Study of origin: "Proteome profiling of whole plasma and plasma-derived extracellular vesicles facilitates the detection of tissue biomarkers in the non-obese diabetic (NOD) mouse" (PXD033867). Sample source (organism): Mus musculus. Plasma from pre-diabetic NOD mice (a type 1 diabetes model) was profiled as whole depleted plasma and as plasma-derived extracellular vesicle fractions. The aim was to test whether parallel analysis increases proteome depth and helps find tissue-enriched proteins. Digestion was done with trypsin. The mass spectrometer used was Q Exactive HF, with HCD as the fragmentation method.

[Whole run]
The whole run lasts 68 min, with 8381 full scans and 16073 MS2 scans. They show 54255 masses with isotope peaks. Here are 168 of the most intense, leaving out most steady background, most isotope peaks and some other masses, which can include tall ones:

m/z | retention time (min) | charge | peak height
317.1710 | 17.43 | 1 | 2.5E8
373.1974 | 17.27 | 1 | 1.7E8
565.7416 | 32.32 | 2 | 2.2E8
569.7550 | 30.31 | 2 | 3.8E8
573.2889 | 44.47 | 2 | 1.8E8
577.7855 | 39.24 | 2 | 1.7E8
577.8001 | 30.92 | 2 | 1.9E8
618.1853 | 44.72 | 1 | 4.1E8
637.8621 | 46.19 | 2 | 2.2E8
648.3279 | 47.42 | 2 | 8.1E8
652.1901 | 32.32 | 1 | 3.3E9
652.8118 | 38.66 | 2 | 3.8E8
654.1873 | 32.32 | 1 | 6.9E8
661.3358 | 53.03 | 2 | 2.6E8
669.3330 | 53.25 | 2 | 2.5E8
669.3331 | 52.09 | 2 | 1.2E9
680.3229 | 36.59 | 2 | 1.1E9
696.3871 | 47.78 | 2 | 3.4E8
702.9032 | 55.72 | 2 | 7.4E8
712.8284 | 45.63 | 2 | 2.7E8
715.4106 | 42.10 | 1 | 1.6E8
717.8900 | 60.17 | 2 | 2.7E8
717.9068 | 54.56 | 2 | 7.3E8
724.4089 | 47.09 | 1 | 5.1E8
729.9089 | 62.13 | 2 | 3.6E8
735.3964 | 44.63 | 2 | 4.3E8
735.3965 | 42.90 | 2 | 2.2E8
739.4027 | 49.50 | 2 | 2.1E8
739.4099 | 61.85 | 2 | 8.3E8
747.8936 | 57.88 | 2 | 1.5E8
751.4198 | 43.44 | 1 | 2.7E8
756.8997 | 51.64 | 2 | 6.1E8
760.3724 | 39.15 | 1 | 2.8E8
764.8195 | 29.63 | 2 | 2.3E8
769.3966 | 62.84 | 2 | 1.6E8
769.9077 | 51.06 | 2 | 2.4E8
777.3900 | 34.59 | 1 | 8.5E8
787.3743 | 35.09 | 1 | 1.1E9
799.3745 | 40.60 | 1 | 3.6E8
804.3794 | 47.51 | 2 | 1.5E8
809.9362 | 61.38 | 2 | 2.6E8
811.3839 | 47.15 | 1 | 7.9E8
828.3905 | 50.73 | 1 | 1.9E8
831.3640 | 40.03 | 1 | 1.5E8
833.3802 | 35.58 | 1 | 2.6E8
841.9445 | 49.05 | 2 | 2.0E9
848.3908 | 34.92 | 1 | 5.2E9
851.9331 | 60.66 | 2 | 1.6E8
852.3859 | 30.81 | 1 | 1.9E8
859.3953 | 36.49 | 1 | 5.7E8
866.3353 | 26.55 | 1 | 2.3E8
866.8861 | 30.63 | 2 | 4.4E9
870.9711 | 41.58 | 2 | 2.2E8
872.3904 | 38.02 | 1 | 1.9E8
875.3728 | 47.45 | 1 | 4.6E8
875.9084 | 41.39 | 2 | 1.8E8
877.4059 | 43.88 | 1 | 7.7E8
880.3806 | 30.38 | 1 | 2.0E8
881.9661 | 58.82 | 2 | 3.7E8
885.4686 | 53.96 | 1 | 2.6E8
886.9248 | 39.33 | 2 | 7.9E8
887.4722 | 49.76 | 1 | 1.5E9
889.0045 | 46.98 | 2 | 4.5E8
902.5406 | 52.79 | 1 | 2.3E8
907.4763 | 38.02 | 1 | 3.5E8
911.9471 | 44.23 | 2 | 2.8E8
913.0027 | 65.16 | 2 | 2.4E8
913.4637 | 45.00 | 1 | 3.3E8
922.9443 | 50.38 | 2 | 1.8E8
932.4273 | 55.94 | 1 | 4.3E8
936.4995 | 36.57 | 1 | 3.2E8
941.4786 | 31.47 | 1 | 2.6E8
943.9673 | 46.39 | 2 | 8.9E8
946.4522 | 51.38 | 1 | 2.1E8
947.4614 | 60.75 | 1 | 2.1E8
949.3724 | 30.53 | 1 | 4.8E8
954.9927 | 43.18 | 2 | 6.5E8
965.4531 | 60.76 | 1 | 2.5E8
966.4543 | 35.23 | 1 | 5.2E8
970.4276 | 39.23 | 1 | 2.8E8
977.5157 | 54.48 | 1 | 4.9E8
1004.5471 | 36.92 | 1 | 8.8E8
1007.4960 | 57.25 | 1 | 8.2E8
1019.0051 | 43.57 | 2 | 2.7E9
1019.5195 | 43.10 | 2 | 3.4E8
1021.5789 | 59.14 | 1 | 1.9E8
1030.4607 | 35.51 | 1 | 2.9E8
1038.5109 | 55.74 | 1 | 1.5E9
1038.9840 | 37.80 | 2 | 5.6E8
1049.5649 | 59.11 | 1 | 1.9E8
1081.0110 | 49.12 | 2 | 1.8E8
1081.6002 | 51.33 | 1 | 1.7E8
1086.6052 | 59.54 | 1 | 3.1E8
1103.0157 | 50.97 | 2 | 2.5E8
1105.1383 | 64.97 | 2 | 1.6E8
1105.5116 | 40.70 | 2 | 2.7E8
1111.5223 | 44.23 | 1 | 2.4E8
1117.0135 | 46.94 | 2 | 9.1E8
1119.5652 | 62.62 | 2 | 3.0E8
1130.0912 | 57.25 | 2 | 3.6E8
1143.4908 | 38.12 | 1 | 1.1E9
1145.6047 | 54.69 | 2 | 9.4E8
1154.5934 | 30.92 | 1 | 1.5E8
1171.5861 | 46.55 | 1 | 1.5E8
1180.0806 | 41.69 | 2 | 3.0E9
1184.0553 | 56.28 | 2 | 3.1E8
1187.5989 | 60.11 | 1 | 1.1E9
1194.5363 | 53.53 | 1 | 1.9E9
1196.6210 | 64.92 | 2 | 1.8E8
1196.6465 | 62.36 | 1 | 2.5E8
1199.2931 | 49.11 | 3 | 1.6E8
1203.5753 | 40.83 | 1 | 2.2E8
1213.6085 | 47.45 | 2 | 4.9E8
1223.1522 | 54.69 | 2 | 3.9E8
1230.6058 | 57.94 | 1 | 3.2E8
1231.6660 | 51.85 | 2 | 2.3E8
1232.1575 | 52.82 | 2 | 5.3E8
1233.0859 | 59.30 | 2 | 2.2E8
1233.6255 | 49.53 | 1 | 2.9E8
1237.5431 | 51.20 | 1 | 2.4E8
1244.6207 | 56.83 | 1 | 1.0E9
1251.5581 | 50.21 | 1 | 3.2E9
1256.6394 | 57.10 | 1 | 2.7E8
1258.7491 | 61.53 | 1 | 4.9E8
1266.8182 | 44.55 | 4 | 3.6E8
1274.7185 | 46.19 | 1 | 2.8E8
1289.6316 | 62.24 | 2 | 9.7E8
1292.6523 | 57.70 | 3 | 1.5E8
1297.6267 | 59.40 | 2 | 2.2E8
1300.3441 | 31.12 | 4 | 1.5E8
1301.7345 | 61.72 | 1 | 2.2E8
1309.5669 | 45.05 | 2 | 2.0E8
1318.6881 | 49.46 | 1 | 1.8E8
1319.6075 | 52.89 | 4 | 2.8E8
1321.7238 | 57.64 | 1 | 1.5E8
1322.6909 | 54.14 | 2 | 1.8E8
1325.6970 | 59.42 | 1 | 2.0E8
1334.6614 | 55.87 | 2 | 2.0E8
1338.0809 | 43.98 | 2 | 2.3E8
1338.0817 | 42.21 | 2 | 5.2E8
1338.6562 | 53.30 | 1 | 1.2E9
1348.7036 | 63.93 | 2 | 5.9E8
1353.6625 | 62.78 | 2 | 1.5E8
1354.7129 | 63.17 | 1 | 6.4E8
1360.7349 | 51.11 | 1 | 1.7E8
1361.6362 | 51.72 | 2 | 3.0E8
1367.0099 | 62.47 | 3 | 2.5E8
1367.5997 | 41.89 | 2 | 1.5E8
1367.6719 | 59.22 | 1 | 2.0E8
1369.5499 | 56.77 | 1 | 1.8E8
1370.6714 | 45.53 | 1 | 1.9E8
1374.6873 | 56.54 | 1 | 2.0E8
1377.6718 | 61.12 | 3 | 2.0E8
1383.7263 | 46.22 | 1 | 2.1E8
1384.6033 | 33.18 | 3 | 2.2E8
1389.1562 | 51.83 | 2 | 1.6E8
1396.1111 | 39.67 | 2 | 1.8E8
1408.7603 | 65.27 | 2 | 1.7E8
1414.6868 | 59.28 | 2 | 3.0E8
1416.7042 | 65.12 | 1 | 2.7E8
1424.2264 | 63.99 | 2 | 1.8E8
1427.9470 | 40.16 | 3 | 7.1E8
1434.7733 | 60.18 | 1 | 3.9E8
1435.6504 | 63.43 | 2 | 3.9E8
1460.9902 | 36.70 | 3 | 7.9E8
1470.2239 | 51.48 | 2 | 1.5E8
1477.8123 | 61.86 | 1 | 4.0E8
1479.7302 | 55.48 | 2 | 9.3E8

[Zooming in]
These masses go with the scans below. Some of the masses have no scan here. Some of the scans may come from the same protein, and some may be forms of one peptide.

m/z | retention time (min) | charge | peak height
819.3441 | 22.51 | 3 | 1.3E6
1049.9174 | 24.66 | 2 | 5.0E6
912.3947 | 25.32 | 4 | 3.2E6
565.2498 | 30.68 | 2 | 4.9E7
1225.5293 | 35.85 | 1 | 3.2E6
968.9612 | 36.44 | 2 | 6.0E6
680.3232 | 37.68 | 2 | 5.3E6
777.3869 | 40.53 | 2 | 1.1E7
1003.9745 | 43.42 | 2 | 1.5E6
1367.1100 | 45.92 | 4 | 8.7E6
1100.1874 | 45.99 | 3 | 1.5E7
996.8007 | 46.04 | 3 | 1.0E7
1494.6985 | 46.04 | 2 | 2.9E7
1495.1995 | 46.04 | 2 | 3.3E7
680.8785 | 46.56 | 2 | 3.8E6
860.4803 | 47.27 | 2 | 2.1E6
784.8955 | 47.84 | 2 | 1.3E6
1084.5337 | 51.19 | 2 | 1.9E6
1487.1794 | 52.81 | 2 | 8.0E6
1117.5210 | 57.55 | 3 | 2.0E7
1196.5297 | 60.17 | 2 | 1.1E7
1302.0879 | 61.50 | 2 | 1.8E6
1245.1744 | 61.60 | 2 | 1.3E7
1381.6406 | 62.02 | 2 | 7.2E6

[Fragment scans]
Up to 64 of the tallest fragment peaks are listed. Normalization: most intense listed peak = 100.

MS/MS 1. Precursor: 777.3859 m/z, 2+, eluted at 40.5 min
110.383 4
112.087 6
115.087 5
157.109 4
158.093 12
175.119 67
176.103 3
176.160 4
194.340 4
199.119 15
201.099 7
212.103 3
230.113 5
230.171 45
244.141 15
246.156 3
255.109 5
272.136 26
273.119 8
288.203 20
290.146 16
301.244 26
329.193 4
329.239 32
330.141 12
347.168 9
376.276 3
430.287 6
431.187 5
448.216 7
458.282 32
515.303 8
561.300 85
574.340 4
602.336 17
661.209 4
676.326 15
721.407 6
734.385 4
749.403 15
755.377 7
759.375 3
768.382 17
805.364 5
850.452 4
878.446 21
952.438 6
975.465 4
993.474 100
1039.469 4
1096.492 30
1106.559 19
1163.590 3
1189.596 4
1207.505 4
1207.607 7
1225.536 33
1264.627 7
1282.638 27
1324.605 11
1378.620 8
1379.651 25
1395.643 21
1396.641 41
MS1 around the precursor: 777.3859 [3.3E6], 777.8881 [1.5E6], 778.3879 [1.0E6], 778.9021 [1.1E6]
Rank 1: (tmt)-VEGSFEDLTGN(deam)R (prob. 99%)
Marked peaks: 112.087 immonium R-NH3; 157.109 y1-H2O; 158.093 y1-NH3; 175.119 y1; 230.171 cleaved tag; 272.136 y2-H2O; 273.119 y2-NH3; 290.146 y2; 301.244 a1; 329.239 b1; 330.141 y3-NH3; 347.168 y3; 430.287 a2; 431.187 y4-NH3; 448.216 y4; 458.282 b2; 515.303 b3; 561.300 y5; 574.340 a4; 602.336 b4; 676.326 y6; 721.407 a5; 749.403 b5; 768.382 prec-H2O^2; 805.364 y7; 850.452 a6; 878.446 b6; 952.438 y8; 975.465 b7-H2O; 993.474 b7; 1039.469 y9; 1096.492 y10; 1106.559 b8; 1189.596 b9-H2O; 1207.607 b9; 1225.536 y11; 1264.627 b10; 1379.651 b11

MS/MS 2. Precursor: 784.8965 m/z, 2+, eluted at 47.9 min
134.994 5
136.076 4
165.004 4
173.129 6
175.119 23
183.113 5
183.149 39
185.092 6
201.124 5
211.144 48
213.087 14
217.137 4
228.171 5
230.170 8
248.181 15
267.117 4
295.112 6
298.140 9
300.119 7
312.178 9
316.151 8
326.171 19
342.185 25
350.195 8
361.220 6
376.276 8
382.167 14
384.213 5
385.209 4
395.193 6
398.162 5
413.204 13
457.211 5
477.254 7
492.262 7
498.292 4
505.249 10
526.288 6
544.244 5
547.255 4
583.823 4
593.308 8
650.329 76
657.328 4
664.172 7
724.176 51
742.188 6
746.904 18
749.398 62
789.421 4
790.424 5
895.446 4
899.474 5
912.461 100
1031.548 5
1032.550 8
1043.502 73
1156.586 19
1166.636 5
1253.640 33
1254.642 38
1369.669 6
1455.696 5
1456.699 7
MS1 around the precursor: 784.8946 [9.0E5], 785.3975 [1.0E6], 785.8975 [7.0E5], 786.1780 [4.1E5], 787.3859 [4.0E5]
Rank 1: ISDPLMYVGTMSVR (prob. 99%)
Marked peaks: 136.076 immonium Y; 173.129 a2; 175.119 y1; 183.113 b2-H2O; 183.149 internal PL-CO; 185.092 internal DP-CO; 201.124 b2; 211.144 internal PL; 213.087 internal DP; 267.117 internal MY-CO; 295.112 internal MY; 298.140 b3-H2O; 300.119 internal SDP; 316.151 b3; 326.171 internal DPL; 342.185 internal PLM; 361.220 y3; 385.209 a4; 395.193 b4-H2O; 413.204 b4; 457.211 internal DPLM; 492.262 y4; 498.292 a5; 505.249 internal PLMY; 526.288 b5; 593.308 y5; 650.329 y6; 657.328 b6; 749.398 y7; 912.461 y8; 1043.502 y9; 1156.586 y10; 1253.640 y11; 1254.642 y11+i; 1455.696 y13; 1456.699 y13+i

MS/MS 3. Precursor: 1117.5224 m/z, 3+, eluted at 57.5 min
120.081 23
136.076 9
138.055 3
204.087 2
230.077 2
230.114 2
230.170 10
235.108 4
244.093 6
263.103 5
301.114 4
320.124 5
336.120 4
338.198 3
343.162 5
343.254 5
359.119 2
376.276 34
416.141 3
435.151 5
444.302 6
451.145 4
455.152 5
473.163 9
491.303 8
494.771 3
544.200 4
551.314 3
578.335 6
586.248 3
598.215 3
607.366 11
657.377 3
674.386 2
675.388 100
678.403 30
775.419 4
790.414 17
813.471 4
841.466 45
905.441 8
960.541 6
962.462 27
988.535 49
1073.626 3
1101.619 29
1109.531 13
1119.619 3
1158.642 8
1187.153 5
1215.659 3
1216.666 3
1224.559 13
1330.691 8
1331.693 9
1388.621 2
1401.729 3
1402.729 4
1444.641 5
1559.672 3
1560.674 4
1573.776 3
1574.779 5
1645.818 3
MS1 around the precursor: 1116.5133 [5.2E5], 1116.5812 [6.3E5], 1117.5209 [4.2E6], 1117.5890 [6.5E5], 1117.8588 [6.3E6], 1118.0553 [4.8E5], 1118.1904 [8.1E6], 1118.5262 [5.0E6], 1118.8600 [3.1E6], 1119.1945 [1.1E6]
Rank 1: (tmt)-LTYAYFIGGDAGDAFDGYDFGDDPSDK(tmt) (prob. 99%)
Marked peaks: 120.081 immonium F; 136.076 immonium Y; 230.077 internal GGD; 230.170 cleaved tag; 235.108 internal YA; 244.093 internal GDA; 263.103 internal FD; 301.114 internal GGDA; 320.124 internal FDG; 336.120 internal DGY; 338.198 y4^2; 343.162 internal IGGD; 343.254 b1; 359.119 internal DAGD; 376.276 y1; 435.151 internal DFGD; 444.302 b2; 451.145 internal DGYD; 491.303 y2; 578.335 y3; 607.366 b3; 657.377 y4-H2O; 675.388 y4; 678.403 b4; 790.414 y5; 813.471 a5; 841.466 b5; 905.441 y6; 960.541 a6; 962.462 y7; 988.535 b6; 1073.626 a7; 1101.619 b7; 1109.531 y8; 1158.642 b8; 1215.659 b9; 1216.666 b9+i; 1224.559 y9; 1330.691 b10; 1331.693 b10+i; 1401.729 b11; 1402.729 b11+i; 1444.641 y11; 1559.672 y12; 1560.674 y12+i; 1573.776 b13; 1574.779 b13+i

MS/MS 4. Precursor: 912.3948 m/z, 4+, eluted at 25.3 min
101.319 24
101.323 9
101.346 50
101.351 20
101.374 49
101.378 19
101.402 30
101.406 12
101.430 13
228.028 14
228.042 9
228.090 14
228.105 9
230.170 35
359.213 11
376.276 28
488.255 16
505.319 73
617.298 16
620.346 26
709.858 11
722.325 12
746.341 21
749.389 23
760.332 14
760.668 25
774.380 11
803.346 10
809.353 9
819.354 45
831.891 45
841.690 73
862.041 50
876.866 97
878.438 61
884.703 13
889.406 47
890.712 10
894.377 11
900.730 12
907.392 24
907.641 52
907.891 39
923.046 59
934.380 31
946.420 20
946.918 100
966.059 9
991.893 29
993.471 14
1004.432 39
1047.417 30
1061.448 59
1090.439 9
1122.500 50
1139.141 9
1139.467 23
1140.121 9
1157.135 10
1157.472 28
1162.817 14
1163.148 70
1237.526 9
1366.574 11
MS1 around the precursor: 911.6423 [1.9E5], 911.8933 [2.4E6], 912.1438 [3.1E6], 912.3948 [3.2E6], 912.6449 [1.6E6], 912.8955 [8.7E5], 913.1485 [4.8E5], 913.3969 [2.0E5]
Rank 1: (tmt)-EEEEAEDK(tmt)EDDDDRDEDEDEEDEK(tmt) as its M+2 isotope (prob. 99%)
Marked peaks: 230.170 cleaved tag; 359.213 b1; 376.276 y1; 488.255 b2; 505.319 y2; 617.298 b3; 620.346 y3; 709.858 b8^2; 746.341 b4; 749.389 y4; 760.332 b15^3; 760.668 b15^3+i; 774.380 b9^2; 803.346 b16^3; 819.354 y11^2; 831.891 b10^2; 841.690 b17^3; 862.041 y17^3; 876.866 y12^2; 878.438 y5; 884.703 b18^3; 889.406 b11^2; 907.392 prec-H2O^4; 907.641 prec-NH3^4; 907.891 prec-NH3^4+i; 923.046 b19^3; 934.380 y13^2; 946.420 b6; 946.918 b12^2; 966.059 b20^3; 991.893 y14^2; 1004.432 b13^2; 1047.417 b22^3; 1061.448 b7; 1090.439 b23^3; 1122.500 y7; 1237.526 y8; 1366.574 y9

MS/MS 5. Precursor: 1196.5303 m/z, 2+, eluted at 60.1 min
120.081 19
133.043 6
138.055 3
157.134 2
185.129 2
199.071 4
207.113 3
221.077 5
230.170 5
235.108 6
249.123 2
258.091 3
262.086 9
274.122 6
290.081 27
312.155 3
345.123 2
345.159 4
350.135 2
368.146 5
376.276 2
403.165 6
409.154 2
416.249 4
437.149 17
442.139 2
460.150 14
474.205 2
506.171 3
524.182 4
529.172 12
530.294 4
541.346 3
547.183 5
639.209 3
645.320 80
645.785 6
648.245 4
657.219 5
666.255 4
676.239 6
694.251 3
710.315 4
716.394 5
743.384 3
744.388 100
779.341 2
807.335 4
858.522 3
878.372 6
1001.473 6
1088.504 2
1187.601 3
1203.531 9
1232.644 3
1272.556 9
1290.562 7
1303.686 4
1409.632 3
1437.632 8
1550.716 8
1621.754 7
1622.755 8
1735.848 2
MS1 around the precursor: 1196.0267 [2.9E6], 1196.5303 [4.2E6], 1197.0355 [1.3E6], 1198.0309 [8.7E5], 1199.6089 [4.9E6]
Rank 1: (tmt)-WNDVPC(cam)SDSFLAIC(cam)EFSD as its M+1 isotope (prob. 99%)
Marked peaks: 120.081 immonium F; 133.043 immonium C(cam); 157.134 internal LA-CO; 185.129 internal LA; 207.113 internal SF-CO; 221.077 y2; 230.170 cleaved tag; 235.108 internal SF; 258.091 internal PC(cam); 262.086 internal C(cam)E-CO; 274.122 internal IC(cam); 290.081 internal C(cam)E; 312.155 internal DVP; 345.123 internal PC(cam)S; 345.159 internal AIC(cam); 350.135 y3-H2O; 368.146 y3; 403.165 internal IC(cam)E; 416.249 b1; 437.149 internal C(cam)EF; 460.150 internal PC(cam)SD; 474.205 internal AIC(cam)E; 524.182 internal C(cam)EFS; 530.294 b2; 547.183 internal PC(cam)SDS; 639.209 y5-H2O; 645.320 b3; 657.219 y5; 694.251 internal PC(cam)SDSF; 716.394 a4; 744.388 b4; 1001.473 b6; 1088.504 b7; 1203.531 b8; 1272.556 b9-H2O; 1290.562 b9; 1409.632 a10; 1437.632 b10; 1550.716 b11; 1621.754 b12; 1622.755 b12+i

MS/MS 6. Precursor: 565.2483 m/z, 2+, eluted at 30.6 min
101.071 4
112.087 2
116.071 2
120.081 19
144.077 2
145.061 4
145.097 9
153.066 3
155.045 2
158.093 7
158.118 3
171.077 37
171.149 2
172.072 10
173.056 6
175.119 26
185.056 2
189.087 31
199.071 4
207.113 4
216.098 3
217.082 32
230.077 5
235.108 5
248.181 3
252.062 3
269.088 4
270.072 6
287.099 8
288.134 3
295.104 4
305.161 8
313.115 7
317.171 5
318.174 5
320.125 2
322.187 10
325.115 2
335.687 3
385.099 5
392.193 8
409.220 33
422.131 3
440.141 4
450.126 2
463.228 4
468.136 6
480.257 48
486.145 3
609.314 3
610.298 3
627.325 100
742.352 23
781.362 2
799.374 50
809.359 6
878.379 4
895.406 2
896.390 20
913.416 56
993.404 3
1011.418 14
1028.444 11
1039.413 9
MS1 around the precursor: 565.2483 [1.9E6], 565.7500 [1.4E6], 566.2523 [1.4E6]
Rank 1: TDNGDFASFR (prob. 99%)
Marked peaks: 112.087 immonium R-NH3; 120.081 immonium F; 144.077 internal NG-CO; 145.061 internal GD-CO; 158.093 y1-NH3; 172.072 internal NG; 173.056 internal GD; 175.119 y1; 189.087 a2; 199.071 b2-H2O; 207.113 internal SF-CO; 217.082 b2; 230.077 internal DN; 235.108 internal SF; 287.099 internal DNG; 305.161 y2-NH3; 313.115 b3-H2O; 320.125 internal GDF; 322.187 y2; 392.193 y3-NH3; 409.220 y3; 463.228 y4-NH3; 480.257 y4; 486.145 b5-NH3; 609.314 y5-H2O; 610.298 y5-NH3; 627.325 y5; 742.352 y6; 781.362 y7-H2O; 799.374 y7; 895.406 y8-H2O; 896.390 y8-NH3; 913.416 y8; 1011.418 y9-NH3; 1028.444 y9

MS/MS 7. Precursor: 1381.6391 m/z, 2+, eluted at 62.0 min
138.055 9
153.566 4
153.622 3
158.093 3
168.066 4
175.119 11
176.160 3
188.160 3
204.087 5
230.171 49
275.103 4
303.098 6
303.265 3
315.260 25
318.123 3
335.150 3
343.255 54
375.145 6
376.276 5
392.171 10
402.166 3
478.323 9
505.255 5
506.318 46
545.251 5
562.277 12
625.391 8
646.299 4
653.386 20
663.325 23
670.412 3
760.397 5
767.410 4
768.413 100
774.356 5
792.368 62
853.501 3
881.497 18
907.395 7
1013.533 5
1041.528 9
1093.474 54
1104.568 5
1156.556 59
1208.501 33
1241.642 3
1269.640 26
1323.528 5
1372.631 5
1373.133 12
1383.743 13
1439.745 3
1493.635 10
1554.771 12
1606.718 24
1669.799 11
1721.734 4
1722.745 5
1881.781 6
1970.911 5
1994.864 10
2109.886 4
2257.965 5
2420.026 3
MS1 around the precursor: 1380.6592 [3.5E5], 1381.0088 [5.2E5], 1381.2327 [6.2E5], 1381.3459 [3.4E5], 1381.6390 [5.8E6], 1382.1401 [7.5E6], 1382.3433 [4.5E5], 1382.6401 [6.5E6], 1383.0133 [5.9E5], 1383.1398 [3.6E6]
Rank 1: (tmt)-LYFDLC(cam)DLIGDDWDETGLGC(cam)R (prob. 99%)
Marked peaks: 158.093 y1-NH3; 175.119 y1; 230.171 cleaved tag; 315.260 a1; 318.123 y2-NH3; 335.150 y2; 343.255 b1; 375.145 y3-NH3; 392.171 y3; 478.323 a2; 505.255 y4; 506.318 b2; 545.251 y5-NH3; 562.277 y5; 625.391 a3; 646.299 y6-NH3; 653.386 b3; 663.325 y6; 768.413 b4; 774.356 y7-H2O; 792.368 y7; 853.501 a5; 881.497 b5; 907.395 y8; 1013.533 a6; 1041.528 b6; 1093.474 y9; 1156.556 b7; 1208.501 y10; 1241.642 a8; 1269.640 b8; 1323.528 y11; 1372.631 prec-H2O^2; 1373.133 prec-NH3^2; 1439.745 b10; 1493.635 y13; 1554.771 b11; 1606.718 y14; 1669.799 b12; 1721.734 y15; 1722.745 y15+i; 1881.781 y16; 1970.911 b14; 1994.864 y17; 2109.886 y18; 2420.026 y20

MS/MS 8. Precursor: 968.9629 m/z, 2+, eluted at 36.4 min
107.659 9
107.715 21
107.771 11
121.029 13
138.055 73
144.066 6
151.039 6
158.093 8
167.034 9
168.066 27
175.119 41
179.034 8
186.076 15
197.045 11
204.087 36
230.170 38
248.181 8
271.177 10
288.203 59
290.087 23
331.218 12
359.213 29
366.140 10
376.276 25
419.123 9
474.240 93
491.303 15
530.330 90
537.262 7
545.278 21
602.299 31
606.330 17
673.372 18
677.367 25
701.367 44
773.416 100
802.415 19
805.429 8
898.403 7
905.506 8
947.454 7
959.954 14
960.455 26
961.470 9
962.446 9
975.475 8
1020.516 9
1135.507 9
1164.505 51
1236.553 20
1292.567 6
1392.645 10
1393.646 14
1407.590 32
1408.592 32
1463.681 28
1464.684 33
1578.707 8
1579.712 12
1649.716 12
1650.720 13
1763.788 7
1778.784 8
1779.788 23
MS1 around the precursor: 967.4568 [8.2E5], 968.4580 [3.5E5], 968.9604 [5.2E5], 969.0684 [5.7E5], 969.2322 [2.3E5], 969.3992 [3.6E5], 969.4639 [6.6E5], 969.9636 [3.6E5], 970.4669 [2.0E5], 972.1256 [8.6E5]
Rank 1: (tmt)-EDAGVTC(cam)SDGADLELR (prob. 99%)
Marked peaks: 158.093 y1-NH3; 175.119 y1; 230.170 cleaved tag; 271.177 y2-NH3; 288.203 y2; 331.218 a1; 359.213 b1; 474.240 b2; 530.330 y4; 545.278 b3; 602.299 b4; 673.372 a5; 701.367 b5; 773.416 y7; 802.415 b6; 959.954 prec-H2O^2; 960.455 prec-NH3^2; 962.446 b7; 975.475 y9; 1135.507 y10; 1164.505 b9; 1236.553 y11; 1292.567 b11; 1392.645 y13; 1393.646 y13+i; 1407.590 b12; 1408.592 b12+i; 1463.681 y14; 1464.684 y14+i; 1578.707 y15; 1579.712 y15+i; 1649.716 b14; 1650.720 b14+i

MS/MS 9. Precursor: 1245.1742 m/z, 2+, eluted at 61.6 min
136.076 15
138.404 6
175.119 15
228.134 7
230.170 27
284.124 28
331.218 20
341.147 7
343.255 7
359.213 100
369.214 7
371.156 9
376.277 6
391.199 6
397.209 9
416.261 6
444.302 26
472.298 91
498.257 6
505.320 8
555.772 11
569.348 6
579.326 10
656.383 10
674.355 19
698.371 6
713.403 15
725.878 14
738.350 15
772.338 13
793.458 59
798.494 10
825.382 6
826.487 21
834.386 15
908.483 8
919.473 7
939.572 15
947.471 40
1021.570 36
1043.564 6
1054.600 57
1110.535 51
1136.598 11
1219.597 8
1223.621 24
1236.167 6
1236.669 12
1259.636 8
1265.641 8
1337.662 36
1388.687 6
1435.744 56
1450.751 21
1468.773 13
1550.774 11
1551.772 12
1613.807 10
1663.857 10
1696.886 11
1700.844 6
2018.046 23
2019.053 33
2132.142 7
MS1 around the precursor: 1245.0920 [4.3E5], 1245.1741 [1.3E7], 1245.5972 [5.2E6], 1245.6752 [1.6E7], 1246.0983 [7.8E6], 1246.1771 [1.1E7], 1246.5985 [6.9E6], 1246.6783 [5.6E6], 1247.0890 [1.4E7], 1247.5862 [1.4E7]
Rank 1: (tmt)-ELPSGLLDGLEDLDTLYLQR (prob. 99%)
Marked peaks: 136.076 immonium Y; 175.119 y1; 230.170 cleaved tag; 331.218 a1; 359.213 b1; 416.261 y3; 444.302 a2; 472.298 b2; 569.348 b3; 579.326 y4; 656.383 b4; 713.403 b5; 793.458 y6; 798.494 a6; 826.487 b6; 908.483 y7; 939.572 b7; 1021.570 y8; 1054.600 b8; 1136.598 y9; 1236.167 prec-H2O^2; 1236.669 prec-NH3^2; 1265.641 y10; 1435.744 y12; 1450.751 b12-H2O; 1468.773 b12; 1550.774 y13; 1551.772 y13+i; 1663.857 y14; 1696.886 b14; 2018.046 y18; 2019.053 y18+i

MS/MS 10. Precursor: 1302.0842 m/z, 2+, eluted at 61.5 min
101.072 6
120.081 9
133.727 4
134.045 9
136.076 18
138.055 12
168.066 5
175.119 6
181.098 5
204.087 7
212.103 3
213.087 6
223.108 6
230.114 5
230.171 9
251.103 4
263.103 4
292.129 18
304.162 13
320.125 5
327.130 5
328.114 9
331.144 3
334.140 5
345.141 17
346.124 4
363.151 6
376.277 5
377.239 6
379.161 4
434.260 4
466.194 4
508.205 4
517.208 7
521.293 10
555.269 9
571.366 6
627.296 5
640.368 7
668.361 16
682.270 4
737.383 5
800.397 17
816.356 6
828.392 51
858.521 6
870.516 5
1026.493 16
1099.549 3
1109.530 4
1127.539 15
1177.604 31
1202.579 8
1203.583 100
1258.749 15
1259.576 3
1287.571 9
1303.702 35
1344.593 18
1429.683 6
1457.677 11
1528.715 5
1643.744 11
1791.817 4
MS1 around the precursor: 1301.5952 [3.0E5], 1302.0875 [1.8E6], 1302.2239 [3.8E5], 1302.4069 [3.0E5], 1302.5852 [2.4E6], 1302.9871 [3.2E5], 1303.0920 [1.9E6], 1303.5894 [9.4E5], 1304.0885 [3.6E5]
Rank 1: (tmt)-FGSFC(cam)PTTC(cam)GIADFLSSYQTD (prob. 99%)
Marked peaks: 101.072 immonium Q; 120.081 immonium F; 134.045 y1; 136.076 immonium Y; 230.171 cleaved tag; 292.129 internal GSF; 331.144 internal C(cam)GI; 334.140 internal ADF; 345.141 y3-H2O; 346.124 y3-NH3; 363.151 y3; 377.239 b1; 379.161 internal SYQ; 434.260 b2; 466.194 internal SSYQ; 508.205 y4-H2O; 517.208 internal PTTC(cam)G; 521.293 b3; 640.368 a4; 668.361 b4; 682.270 y6-H2O; 800.397 a5; 828.392 b5; 1026.493 b7; 1099.549 a8; 1109.530 b8-H2O; 1127.539 b8; 1259.576 y11; 1287.571 b9; 1344.593 b10; 1429.683 a11; 1457.677 b11; 1528.715 b12; 1643.744 b13

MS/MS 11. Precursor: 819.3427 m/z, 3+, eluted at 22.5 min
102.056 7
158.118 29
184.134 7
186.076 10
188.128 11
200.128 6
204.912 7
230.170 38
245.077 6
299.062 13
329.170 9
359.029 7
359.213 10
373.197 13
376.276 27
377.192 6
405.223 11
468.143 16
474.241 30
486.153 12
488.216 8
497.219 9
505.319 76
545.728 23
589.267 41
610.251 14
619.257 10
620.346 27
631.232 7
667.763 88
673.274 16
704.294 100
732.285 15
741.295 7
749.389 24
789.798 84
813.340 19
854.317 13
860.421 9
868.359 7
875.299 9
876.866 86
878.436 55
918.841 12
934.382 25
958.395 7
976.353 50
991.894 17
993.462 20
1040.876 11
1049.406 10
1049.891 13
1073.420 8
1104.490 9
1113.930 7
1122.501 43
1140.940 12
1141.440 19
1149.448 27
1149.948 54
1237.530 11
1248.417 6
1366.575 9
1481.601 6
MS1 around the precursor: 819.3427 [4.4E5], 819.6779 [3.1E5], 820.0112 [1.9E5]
Rank 1: (tmt)-EDDDDRDEDEDEEDEK(tmt) (prob. 99%)
Marked peaks: 102.056 immonium E; 230.170 cleaved tag; 245.077 internal DE; 359.213 b1; 376.276 y1; 474.241 b2; 488.216 b6^2; 505.319 y2; 545.728 b7^2; 589.267 b3; 610.251 b8^2; 620.346 y3; 667.763 b9^2; 704.294 b4; 732.285 b10^2; 749.389 y4; 789.798 b11^2; 813.340 prec-H2O^3; 854.317 b12^2; 860.421 y5-H2O; 868.359 y12-NH3^2; 876.866 y12^2; 878.436 y5; 918.841 b13^2; 934.382 y13^2; 958.395 b6-NH3; 976.353 b14^2; 991.894 y14^2; 993.462 y6; 1040.876 b15^2; 1049.406 y15^2; 1073.420 b7-NH3; 1104.490 y7-H2O; 1122.501 y7; 1237.530 y8; 1366.575 y9; 1481.601 y10

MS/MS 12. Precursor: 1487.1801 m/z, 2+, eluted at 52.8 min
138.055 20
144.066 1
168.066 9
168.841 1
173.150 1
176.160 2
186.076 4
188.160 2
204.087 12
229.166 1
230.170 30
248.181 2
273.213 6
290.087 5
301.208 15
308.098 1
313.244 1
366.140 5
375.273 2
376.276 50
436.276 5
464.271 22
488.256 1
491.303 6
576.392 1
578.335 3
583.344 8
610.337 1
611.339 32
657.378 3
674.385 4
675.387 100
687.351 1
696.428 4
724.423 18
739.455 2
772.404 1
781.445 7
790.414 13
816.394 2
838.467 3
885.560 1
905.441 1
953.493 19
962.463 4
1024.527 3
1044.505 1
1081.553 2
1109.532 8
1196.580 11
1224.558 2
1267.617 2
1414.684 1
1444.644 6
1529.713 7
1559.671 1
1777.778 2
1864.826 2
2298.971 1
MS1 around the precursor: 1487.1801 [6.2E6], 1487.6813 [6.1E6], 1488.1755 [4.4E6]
Relative to scan 3, the neutral mass is about 377.20 Da lighter. Recurring here: scan 3's y4, y5, y6, y7, y8, y9, y11 and y12. Moved by the same mass: that scan's b4 to 301.208 (b1 here), b5 to 464.271 (b2 here), b6 to 611.339 (b3 here), b7 to 724.423 (b4 here), b8 to 781.445 (b5 here).
Rank 1: (tmt)-AYFIGGDAGDAFDGYDFGDDPSDK(tmt) (prob. 99%)
Marked peaks: 230.170 cleaved tag; 273.213 a1; 301.208 b1; 376.276 y1; 436.276 a2; 464.271 b2; 491.303 y2; 578.335 y3; 583.344 a3; 611.339 b3; 657.378 y4-H2O; 675.387 y4; 696.428 a4; 724.423 b4; 772.404 y5-H2O; 781.445 b5; 790.414 y5; 838.467 b6; 905.441 y6; 953.493 b7; 962.463 y7; 1024.527 b8; 1081.553 b9; 1109.532 y8; 1196.580 b10; 1224.558 y9; 1267.617 b11; 1414.684 b12; 1444.644 y11; 1529.713 b13; 1559.671 y12; 1777.778 y14; 1864.826 b16; 2298.971 b20

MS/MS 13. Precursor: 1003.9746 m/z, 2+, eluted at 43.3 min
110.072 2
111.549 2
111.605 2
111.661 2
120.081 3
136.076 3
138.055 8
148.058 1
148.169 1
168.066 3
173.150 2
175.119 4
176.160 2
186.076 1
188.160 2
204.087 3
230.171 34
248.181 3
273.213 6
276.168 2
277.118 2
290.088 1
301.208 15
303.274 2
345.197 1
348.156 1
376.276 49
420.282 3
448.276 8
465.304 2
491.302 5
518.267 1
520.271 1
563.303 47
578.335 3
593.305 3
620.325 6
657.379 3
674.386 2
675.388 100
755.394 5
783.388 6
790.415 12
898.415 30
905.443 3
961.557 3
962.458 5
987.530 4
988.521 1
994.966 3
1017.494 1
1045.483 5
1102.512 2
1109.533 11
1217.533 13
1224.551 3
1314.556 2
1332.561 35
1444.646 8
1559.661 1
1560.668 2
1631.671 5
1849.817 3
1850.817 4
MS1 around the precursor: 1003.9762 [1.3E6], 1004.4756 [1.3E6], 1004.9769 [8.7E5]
Relative to scan 12, the neutral mass is about 966.41 Da lighter. Recurring here: that scan's y4, y5, y6, y7, y8, y9, y11 and y12. Moved by the same mass: that scan's b12 to 448.276 (b2 here), b13 to 563.303 (b3 here), b16 to 898.415 (b6 here), b20 to 1332.561 (b10 here).
Rank 1: (tmt)-AFDGYDFGDDPSDK(tmt) (prob. 99%)
Marked peaks: 120.081 immonium F; 136.076 immonium Y; 230.171 cleaved tag; 273.213 a1; 301.208 b1; 376.276 y1; 420.282 a2; 448.276 b2; 491.302 y2; 563.303 b3; 578.335 y3; 620.325 b4; 657.379 y4-H2O; 675.388 y4; 755.394 a5; 783.388 b5; 790.415 y5; 898.415 b6; 905.443 y6; 962.458 y7; 994.966 prec-H2O^2; 1017.494 a7; 1045.483 b7; 1102.512 b8; 1109.533 y8; 1217.533 b9; 1224.551 y9; 1314.556 b10-H2O; 1332.561 b10; 1444.646 y11; 1559.661 y12; 1560.668 y12+i; 1631.671 b13

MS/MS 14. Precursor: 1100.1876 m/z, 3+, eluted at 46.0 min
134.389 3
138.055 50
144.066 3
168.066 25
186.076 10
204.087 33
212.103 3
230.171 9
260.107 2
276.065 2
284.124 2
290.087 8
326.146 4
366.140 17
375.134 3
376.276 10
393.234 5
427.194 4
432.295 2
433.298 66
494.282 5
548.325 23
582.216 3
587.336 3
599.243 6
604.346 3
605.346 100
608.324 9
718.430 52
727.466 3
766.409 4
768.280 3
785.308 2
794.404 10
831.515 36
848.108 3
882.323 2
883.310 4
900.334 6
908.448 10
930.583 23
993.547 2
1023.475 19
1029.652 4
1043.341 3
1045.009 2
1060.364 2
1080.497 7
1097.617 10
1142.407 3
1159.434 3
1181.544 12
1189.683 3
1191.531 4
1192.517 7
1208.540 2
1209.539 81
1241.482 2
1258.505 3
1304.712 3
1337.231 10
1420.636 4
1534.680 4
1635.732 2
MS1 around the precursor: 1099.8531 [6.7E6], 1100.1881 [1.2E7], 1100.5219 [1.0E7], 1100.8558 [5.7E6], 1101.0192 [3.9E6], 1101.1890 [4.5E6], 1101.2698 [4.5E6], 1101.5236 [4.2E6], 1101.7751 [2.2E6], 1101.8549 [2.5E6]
Rank 1: (tmt)-YTNWNDGEPNNTGDGEDC(cam)VVILGN(deam)GK(tmt) as its M+1 isotope (prob. 90%)
Marked peaks: 212.103 internal PN; 230.171 cleaved tag; 260.107 internal C(cam)V; 276.065 internal DC(cam); 284.124 internal GEP; 326.146 internal PNN; 375.134 internal DC(cam)V; 376.276 y1; 393.234 b1; 427.194 internal PNNT; 433.298 y2; 494.282 b2; 548.325 y3; 587.336 y4-H2O; 599.243 internal PNNTGD; 605.346 y4; 608.324 b3; 718.430 y5; 766.409 a4; 794.404 b4; 831.515 y6; 908.448 b5; 930.583 y7; 1023.475 b6; 1029.652 y8; 1045.009 y18^2; 1080.497 b7; 1181.544 a8; 1189.683 y9; 1191.531 b8-H2O; 1192.517 b8-NH3; 1209.539 b8; 1304.712 y10; 1420.636 b10; 1534.680 b11; 1635.732 b12

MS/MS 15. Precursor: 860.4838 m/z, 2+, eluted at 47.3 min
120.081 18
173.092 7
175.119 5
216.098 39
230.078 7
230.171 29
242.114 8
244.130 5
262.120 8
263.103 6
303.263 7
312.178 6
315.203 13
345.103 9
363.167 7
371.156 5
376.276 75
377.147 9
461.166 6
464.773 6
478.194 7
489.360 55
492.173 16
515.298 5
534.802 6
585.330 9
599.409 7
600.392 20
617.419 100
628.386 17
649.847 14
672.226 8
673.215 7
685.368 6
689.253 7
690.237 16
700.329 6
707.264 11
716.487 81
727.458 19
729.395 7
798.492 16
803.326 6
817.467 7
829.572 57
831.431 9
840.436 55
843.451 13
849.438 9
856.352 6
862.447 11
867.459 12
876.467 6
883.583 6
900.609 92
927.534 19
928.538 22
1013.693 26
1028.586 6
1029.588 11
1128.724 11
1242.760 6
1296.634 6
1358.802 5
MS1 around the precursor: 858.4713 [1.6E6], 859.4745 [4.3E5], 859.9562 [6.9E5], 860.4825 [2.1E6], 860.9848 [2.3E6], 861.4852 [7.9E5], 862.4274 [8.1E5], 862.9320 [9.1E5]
Rank 1: TNFDNDIALVQLK(tmt) (prob. 90%)
Marked peaks: 120.081 immonium F; 216.098 b2; 230.078 internal DN; 230.171 cleaved tag; 262.120 internal NF; 263.103 internal FD; 345.103 internal DND; 363.167 b3; 376.276 y1; 377.147 internal NFD; 461.166 b4-NH3; 478.194 b4; 489.360 y2; 492.173 internal FDND; 599.409 y3-H2O; 600.392 y3-NH3; 617.419 y3; 689.253 b6-H2O; 690.237 b6-NH3; 707.264 b6; 716.487 y4; 803.326 b7-NH3; 829.572 y5; 883.583 y6-NH3; 900.609 y6; 1013.693 y7; 1128.724 y8; 1242.760 y9

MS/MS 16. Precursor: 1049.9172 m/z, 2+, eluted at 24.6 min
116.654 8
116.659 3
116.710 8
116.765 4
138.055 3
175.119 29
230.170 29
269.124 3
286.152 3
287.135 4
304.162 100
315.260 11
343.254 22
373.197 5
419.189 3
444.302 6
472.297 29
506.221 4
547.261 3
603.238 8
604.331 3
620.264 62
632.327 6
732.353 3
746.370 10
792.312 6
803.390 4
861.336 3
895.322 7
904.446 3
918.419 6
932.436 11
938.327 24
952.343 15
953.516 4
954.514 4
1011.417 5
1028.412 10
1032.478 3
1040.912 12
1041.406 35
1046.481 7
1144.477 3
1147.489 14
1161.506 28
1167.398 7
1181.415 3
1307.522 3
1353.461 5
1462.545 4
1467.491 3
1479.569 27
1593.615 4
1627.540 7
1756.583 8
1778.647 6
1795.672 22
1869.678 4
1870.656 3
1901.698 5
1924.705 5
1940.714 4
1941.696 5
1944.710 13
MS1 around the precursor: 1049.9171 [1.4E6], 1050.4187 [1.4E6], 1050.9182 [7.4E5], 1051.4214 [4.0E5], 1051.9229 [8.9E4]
Rank 1: (tmt)-LEC(cam)NGDNDC(cam)GDNSDER (prob. 75%); another sequence or form (prob. 25%)
Marked peaks: 175.119 y1; 230.170 cleaved tag; 286.152 y2-H2O; 287.135 y2-NH3; 304.162 y2; 315.260 a1; 343.254 b1; 419.189 y3; 444.302 a2; 472.297 b2; 506.221 y4; 603.238 y5-NH3; 604.331 a3; 620.264 y5; 632.327 b3; 746.370 b4; 792.312 y7; 803.390 b5; 918.419 b6; 952.343 y8; 1040.912 prec-H2O^2; 1041.406 prec-NH3^2; 1147.489 b8; 1181.415 y10; 1307.522 b9; 1353.461 y12; 1462.545 b11-NH3; 1479.569 b11; 1593.615 b12; 1627.540 y14; 1756.583 y15; 1778.647 b14-NH3; 1795.672 b14; 1924.705 b15

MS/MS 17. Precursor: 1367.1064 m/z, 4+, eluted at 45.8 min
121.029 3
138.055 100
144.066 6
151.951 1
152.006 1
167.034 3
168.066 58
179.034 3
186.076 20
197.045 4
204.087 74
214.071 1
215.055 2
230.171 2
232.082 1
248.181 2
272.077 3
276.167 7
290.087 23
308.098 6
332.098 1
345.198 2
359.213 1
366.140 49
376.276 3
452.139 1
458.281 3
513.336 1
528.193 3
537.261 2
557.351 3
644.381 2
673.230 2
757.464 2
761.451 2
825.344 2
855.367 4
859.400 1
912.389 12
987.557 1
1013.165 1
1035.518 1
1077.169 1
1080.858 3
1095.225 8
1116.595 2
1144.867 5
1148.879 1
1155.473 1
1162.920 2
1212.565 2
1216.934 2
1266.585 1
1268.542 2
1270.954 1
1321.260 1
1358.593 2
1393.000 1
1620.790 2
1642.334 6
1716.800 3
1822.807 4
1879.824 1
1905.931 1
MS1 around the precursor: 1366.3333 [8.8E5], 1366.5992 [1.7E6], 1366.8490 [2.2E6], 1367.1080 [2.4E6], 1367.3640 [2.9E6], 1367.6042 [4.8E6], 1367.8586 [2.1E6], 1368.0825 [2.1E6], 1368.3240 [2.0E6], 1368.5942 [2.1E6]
Rank 1: none found

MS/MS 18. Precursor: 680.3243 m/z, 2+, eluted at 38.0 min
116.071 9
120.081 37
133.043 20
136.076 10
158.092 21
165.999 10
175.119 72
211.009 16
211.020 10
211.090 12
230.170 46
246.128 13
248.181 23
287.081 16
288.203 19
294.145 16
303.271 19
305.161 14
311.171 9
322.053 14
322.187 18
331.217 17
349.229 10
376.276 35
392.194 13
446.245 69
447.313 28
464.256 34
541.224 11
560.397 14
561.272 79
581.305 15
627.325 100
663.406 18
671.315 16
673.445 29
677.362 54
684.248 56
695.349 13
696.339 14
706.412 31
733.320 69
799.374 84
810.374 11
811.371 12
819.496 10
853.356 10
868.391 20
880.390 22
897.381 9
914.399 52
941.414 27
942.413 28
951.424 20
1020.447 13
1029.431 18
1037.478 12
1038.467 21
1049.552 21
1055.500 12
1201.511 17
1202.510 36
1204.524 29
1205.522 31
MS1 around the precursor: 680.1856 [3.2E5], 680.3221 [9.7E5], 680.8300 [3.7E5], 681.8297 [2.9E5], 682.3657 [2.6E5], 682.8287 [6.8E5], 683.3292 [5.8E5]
Compared with scan 6, the neutral mass is about 230.15 Da heavier. Shared peaks include scan 6's y1, y2, y5 and y7.
Rank 1: (tmt)-TDN(deam)GDFASFR (prob. 99%)
Marked peaks: 120.081 immonium F; 158.092 y1-NH3; 175.119 y1; 230.170 cleaved tag; 305.161 y2-NH3; 322.187 y2; 331.217 b1; 392.194 y3-NH3; 446.245 b2; 561.272 b3; 627.325 y5; 671.315 prec-H2O^2; 733.320 b5; 799.374 y7; 880.390 b6; 897.381 y8-NH3; 914.399 y8; 951.424 b7; 1020.447 b8-H2O; 1029.431 y9; 1038.467 b8

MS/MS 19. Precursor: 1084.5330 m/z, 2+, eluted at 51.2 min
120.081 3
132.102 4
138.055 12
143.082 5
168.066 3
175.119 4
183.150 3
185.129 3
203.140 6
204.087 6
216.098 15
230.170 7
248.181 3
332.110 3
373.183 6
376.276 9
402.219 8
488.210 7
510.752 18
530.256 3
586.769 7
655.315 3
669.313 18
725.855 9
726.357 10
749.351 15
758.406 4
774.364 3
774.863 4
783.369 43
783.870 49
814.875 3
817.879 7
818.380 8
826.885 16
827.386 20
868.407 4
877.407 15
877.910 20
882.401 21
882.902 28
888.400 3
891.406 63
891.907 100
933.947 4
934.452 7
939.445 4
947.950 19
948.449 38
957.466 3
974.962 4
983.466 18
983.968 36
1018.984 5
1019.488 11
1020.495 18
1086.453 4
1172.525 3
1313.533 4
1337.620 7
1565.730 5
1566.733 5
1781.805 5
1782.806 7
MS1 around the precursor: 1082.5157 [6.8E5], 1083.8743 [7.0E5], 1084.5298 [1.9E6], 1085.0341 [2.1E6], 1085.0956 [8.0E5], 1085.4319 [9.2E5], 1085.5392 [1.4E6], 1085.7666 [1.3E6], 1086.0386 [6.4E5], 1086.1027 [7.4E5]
Rank 1: (tmt)-GDRAEFDTSEIDSEIAAL (prob. 99%)
Marked peaks: 120.081 immonium F; 132.102 y1; 143.082 internal AA; 185.129 y2-H2O; 203.140 y2; 230.170 cleaved tag; 332.110 internal DSE; 402.219 b2; 669.313 b10^2; 725.855 b11^2; 726.357 b11^2+i; 758.406 b5; 774.364 b12-H2O^2; 774.863 b12-H2O^2+i; 783.369 b12^2; 783.870 b12^2+i; 817.879 b13-H2O^2; 818.380 b13-H2O^2+i; 826.885 b13^2; 827.386 b13^2+i; 882.401 b14-H2O^2; 882.902 b14-H2O^2+i; 891.406 b14^2; 891.907 b14^2+i; 947.950 b15^2; 948.449 b15^2+i; 974.962 b16-NH3^2; 983.466 b16^2; 983.968 b16^2+i; 1018.984 b17^2; 1019.488 b17^2+i; 1020.495 b7; 1337.620 b10; 1565.730 b12; 1566.733 b12+i; 1781.805 b14; 1782.806 b14+i

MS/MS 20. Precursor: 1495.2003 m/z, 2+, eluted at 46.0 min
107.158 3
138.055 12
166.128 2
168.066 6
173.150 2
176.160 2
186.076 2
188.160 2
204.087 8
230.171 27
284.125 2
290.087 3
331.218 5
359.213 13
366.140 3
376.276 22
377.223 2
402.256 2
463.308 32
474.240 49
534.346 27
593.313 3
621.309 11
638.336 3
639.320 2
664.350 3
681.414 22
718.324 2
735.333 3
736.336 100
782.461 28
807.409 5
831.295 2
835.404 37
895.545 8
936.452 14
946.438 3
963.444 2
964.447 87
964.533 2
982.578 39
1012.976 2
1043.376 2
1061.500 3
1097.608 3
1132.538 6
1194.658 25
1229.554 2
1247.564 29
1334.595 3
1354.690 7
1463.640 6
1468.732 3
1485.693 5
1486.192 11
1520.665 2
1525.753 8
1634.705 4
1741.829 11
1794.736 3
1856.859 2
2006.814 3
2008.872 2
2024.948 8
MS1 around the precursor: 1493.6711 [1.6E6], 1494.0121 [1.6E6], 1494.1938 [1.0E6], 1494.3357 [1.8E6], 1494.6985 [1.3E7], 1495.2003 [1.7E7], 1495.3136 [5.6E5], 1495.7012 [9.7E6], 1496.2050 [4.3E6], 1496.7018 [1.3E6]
Rank 1: (tmt)-EDFDVEPADSEGNC(cam)PDSLTFASK(tmt) as its M+1 isotope (prob. 99%)
Marked peaks: 230.171 cleaved tag; 284.125 internal PAD; 331.218 a1; 359.213 b1; 376.276 y1; 463.308 y2; 474.240 b2; 534.346 y3; 593.313 a3; 621.309 b3; 681.414 y4; 718.324 b4-H2O; 736.336 b4; 782.461 y5; 807.409 a5; 835.404 b5; 895.545 y6; 936.452 a6; 946.438 b6-H2O; 964.447 b6; 982.578 y7; 1012.976 y17^2; 1061.500 b7; 1097.608 y8; 1132.538 b8; 1194.658 y9; 1229.554 b9-H2O; 1247.564 b9; 1334.595 b10; 1354.690 y10; 1463.640 b11; 1468.732 y11; 1485.693 prec-H2O^2; 1486.192 prec-NH3^2; 1520.665 b12; 1525.753 y12; 1634.705 b13; 1741.829 y14; 1794.736 b14; 1856.859 y15; 2006.814 b16; 2024.948 y17

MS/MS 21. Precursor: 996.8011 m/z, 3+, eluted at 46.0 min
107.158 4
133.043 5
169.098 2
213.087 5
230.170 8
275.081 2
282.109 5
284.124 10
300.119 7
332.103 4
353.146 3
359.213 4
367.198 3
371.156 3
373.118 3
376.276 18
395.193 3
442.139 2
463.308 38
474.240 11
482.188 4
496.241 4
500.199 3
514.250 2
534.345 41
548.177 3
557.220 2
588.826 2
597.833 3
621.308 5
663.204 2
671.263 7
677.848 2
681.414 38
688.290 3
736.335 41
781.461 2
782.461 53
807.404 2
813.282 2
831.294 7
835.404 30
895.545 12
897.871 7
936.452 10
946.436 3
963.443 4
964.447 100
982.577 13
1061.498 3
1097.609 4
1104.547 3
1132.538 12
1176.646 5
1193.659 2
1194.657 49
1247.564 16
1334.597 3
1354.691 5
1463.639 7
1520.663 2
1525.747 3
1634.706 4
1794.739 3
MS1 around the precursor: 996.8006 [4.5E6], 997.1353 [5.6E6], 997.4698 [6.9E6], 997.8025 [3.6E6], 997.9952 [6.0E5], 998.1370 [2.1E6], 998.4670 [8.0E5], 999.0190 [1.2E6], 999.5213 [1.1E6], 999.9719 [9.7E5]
Rank 1: (tmt)-EDFDVEPADSEGNC(cam)PDSLTFASK(tmt) (prob. 99%)
Marked peaks: 133.043 immonium C(cam); 169.098 internal PA; 213.087 internal PD; 230.170 cleaved tag; 275.081 internal NC(cam); 282.109 internal PDS-H2O; 284.124 internal PAD; 300.119 internal PDS; 332.103 internal GNC(cam); 359.213 b1; 371.156 internal PADS; 373.118 internal C(cam)PD; 376.276 y1; 463.308 y2; 474.240 b2; 500.199 internal PADSE; 514.250 internal PDSLT; 534.345 y3; 557.220 internal PADSEG; 588.826 y9-H2O^2; 597.833 y9^2; 621.308 b3; 677.848 y10^2; 681.414 y4; 736.335 b4; 782.461 y5; 807.404 a5; 835.404 b5; 895.545 y6; 936.452 a6; 946.436 b6-H2O; 964.447 b6; 982.577 y7; 1061.498 b7; 1097.609 y8; 1104.547 a8; 1132.538 b8; 1176.646 y9-H2O; 1194.657 y9; 1247.564 b9; 1334.597 b10; 1354.691 y10; 1463.639 b11; 1520.663 b12; 1525.747 y12; 1634.706 b13; 1794.739 b14

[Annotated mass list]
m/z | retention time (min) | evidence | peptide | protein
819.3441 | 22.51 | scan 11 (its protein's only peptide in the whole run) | (tmt)-EDDDDRDEDEDEEDEK(tmt) | Calr (rests on one peptide)
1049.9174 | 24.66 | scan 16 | (tmt)-LEC(cam)NGDNDC(cam)GDNSDER (uncertain) | -
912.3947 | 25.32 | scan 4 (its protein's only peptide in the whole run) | (tmt)-EEEEAEDK(tmt)EDDDDRDEDEDEEDEK(tmt) as its M+2 isotope | Calr (rests on one peptide)
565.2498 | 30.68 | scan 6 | TDNGDFASFR | Hrg
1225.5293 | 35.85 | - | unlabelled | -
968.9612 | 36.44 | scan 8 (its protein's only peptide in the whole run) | (tmt)-EDAGVTC(cam)SDGADLELR | Cd163 (rests on one peptide)
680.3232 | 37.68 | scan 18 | (tmt)-TDN(deam)GDFASFR | Hrg
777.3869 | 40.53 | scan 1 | (tmt)-VEGSFEDLTGN(deam)R | Mbl2
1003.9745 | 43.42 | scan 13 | (tmt)-AFDGYDFGDDPSDK(tmt) | Fgg
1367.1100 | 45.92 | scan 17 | unlabelled | -
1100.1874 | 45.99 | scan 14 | (tmt)-YTNWNDGEPNNTGDGEDC(cam)VVILGN(deam)GK(tmt) as its M+1 isotope | Mbl2
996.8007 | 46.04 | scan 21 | (tmt)-EDFDVEPADSEGNC(cam)PDSLTFASK(tmt) | C1s1
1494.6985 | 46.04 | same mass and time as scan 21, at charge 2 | (tmt)-EDFDVEPADSEGNC(cam)PDSLTFASK(tmt) | C1s1
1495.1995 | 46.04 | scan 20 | (tmt)-EDFDVEPADSEGNC(cam)PDSLTFASK(tmt) as its M+1 isotope | C1s1
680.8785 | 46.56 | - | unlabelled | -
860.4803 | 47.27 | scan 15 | TNFDNDIALVQLK(tmt) | C1s1 (or a close relative)
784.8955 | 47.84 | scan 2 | ISDPLMYVGTMSVR | C1s1
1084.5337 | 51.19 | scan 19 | (tmt)-GDRAEFDTSEIDSEIAAL | Mbl2
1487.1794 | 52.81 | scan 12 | (tmt)-AYFIGGDAGDAFDGYDFGDDPSDK(tmt) | Fgg
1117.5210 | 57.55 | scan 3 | (tmt)-LTYAYFIGGDAGDAFDGYDFGDDPSDK(tmt) | Fgg
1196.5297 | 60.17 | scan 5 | (tmt)-WNDVPC(cam)SDSFLAIC(cam)EFSD as its M+1 isotope | Mbl2
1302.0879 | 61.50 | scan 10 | (tmt)-FGSFC(cam)PTTC(cam)GIADFLSSYQTD | Fgg
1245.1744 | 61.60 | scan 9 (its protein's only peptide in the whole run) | (tmt)-ELPSGLLDGLEDLDTLYLQR | Gp1ba (rests on one peptide)
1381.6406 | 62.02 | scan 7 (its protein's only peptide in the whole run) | (tmt)-LYFDLC(cam)DLIGDDWDETGLGC(cam)R | MLV-related proviral Env polyprotein (P10404) (rests on one peptide)

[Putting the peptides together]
- Scans 1, 5, 14 and 19: 4 peptides of Mannose-binding protein C (Mbl2, P41317). These scans cover residues 94-111, 187-198 and 201-244 of its 244 residues.
- Scans 2, 15, 20 and 21: 3 peptides of Complement C1s-1 subcomponent (C1s1, Q8CG14). These scans cover residues 221-243, 480-493 and 524-536 of its 688 residues. 1 of the peptides could also come from a close relative.
- Scans 3, 10, 12 and 13: 4 peptides of Fibrinogen gamma chain (Fgg, Q8VCM7). These scans cover residues 40-60 and 301-327 of its 436 residues.
- Scans 4 and 11: 2 peptides of Calreticulin (Calr, P14211). These scans cover residues 378-401 of its 416 residues.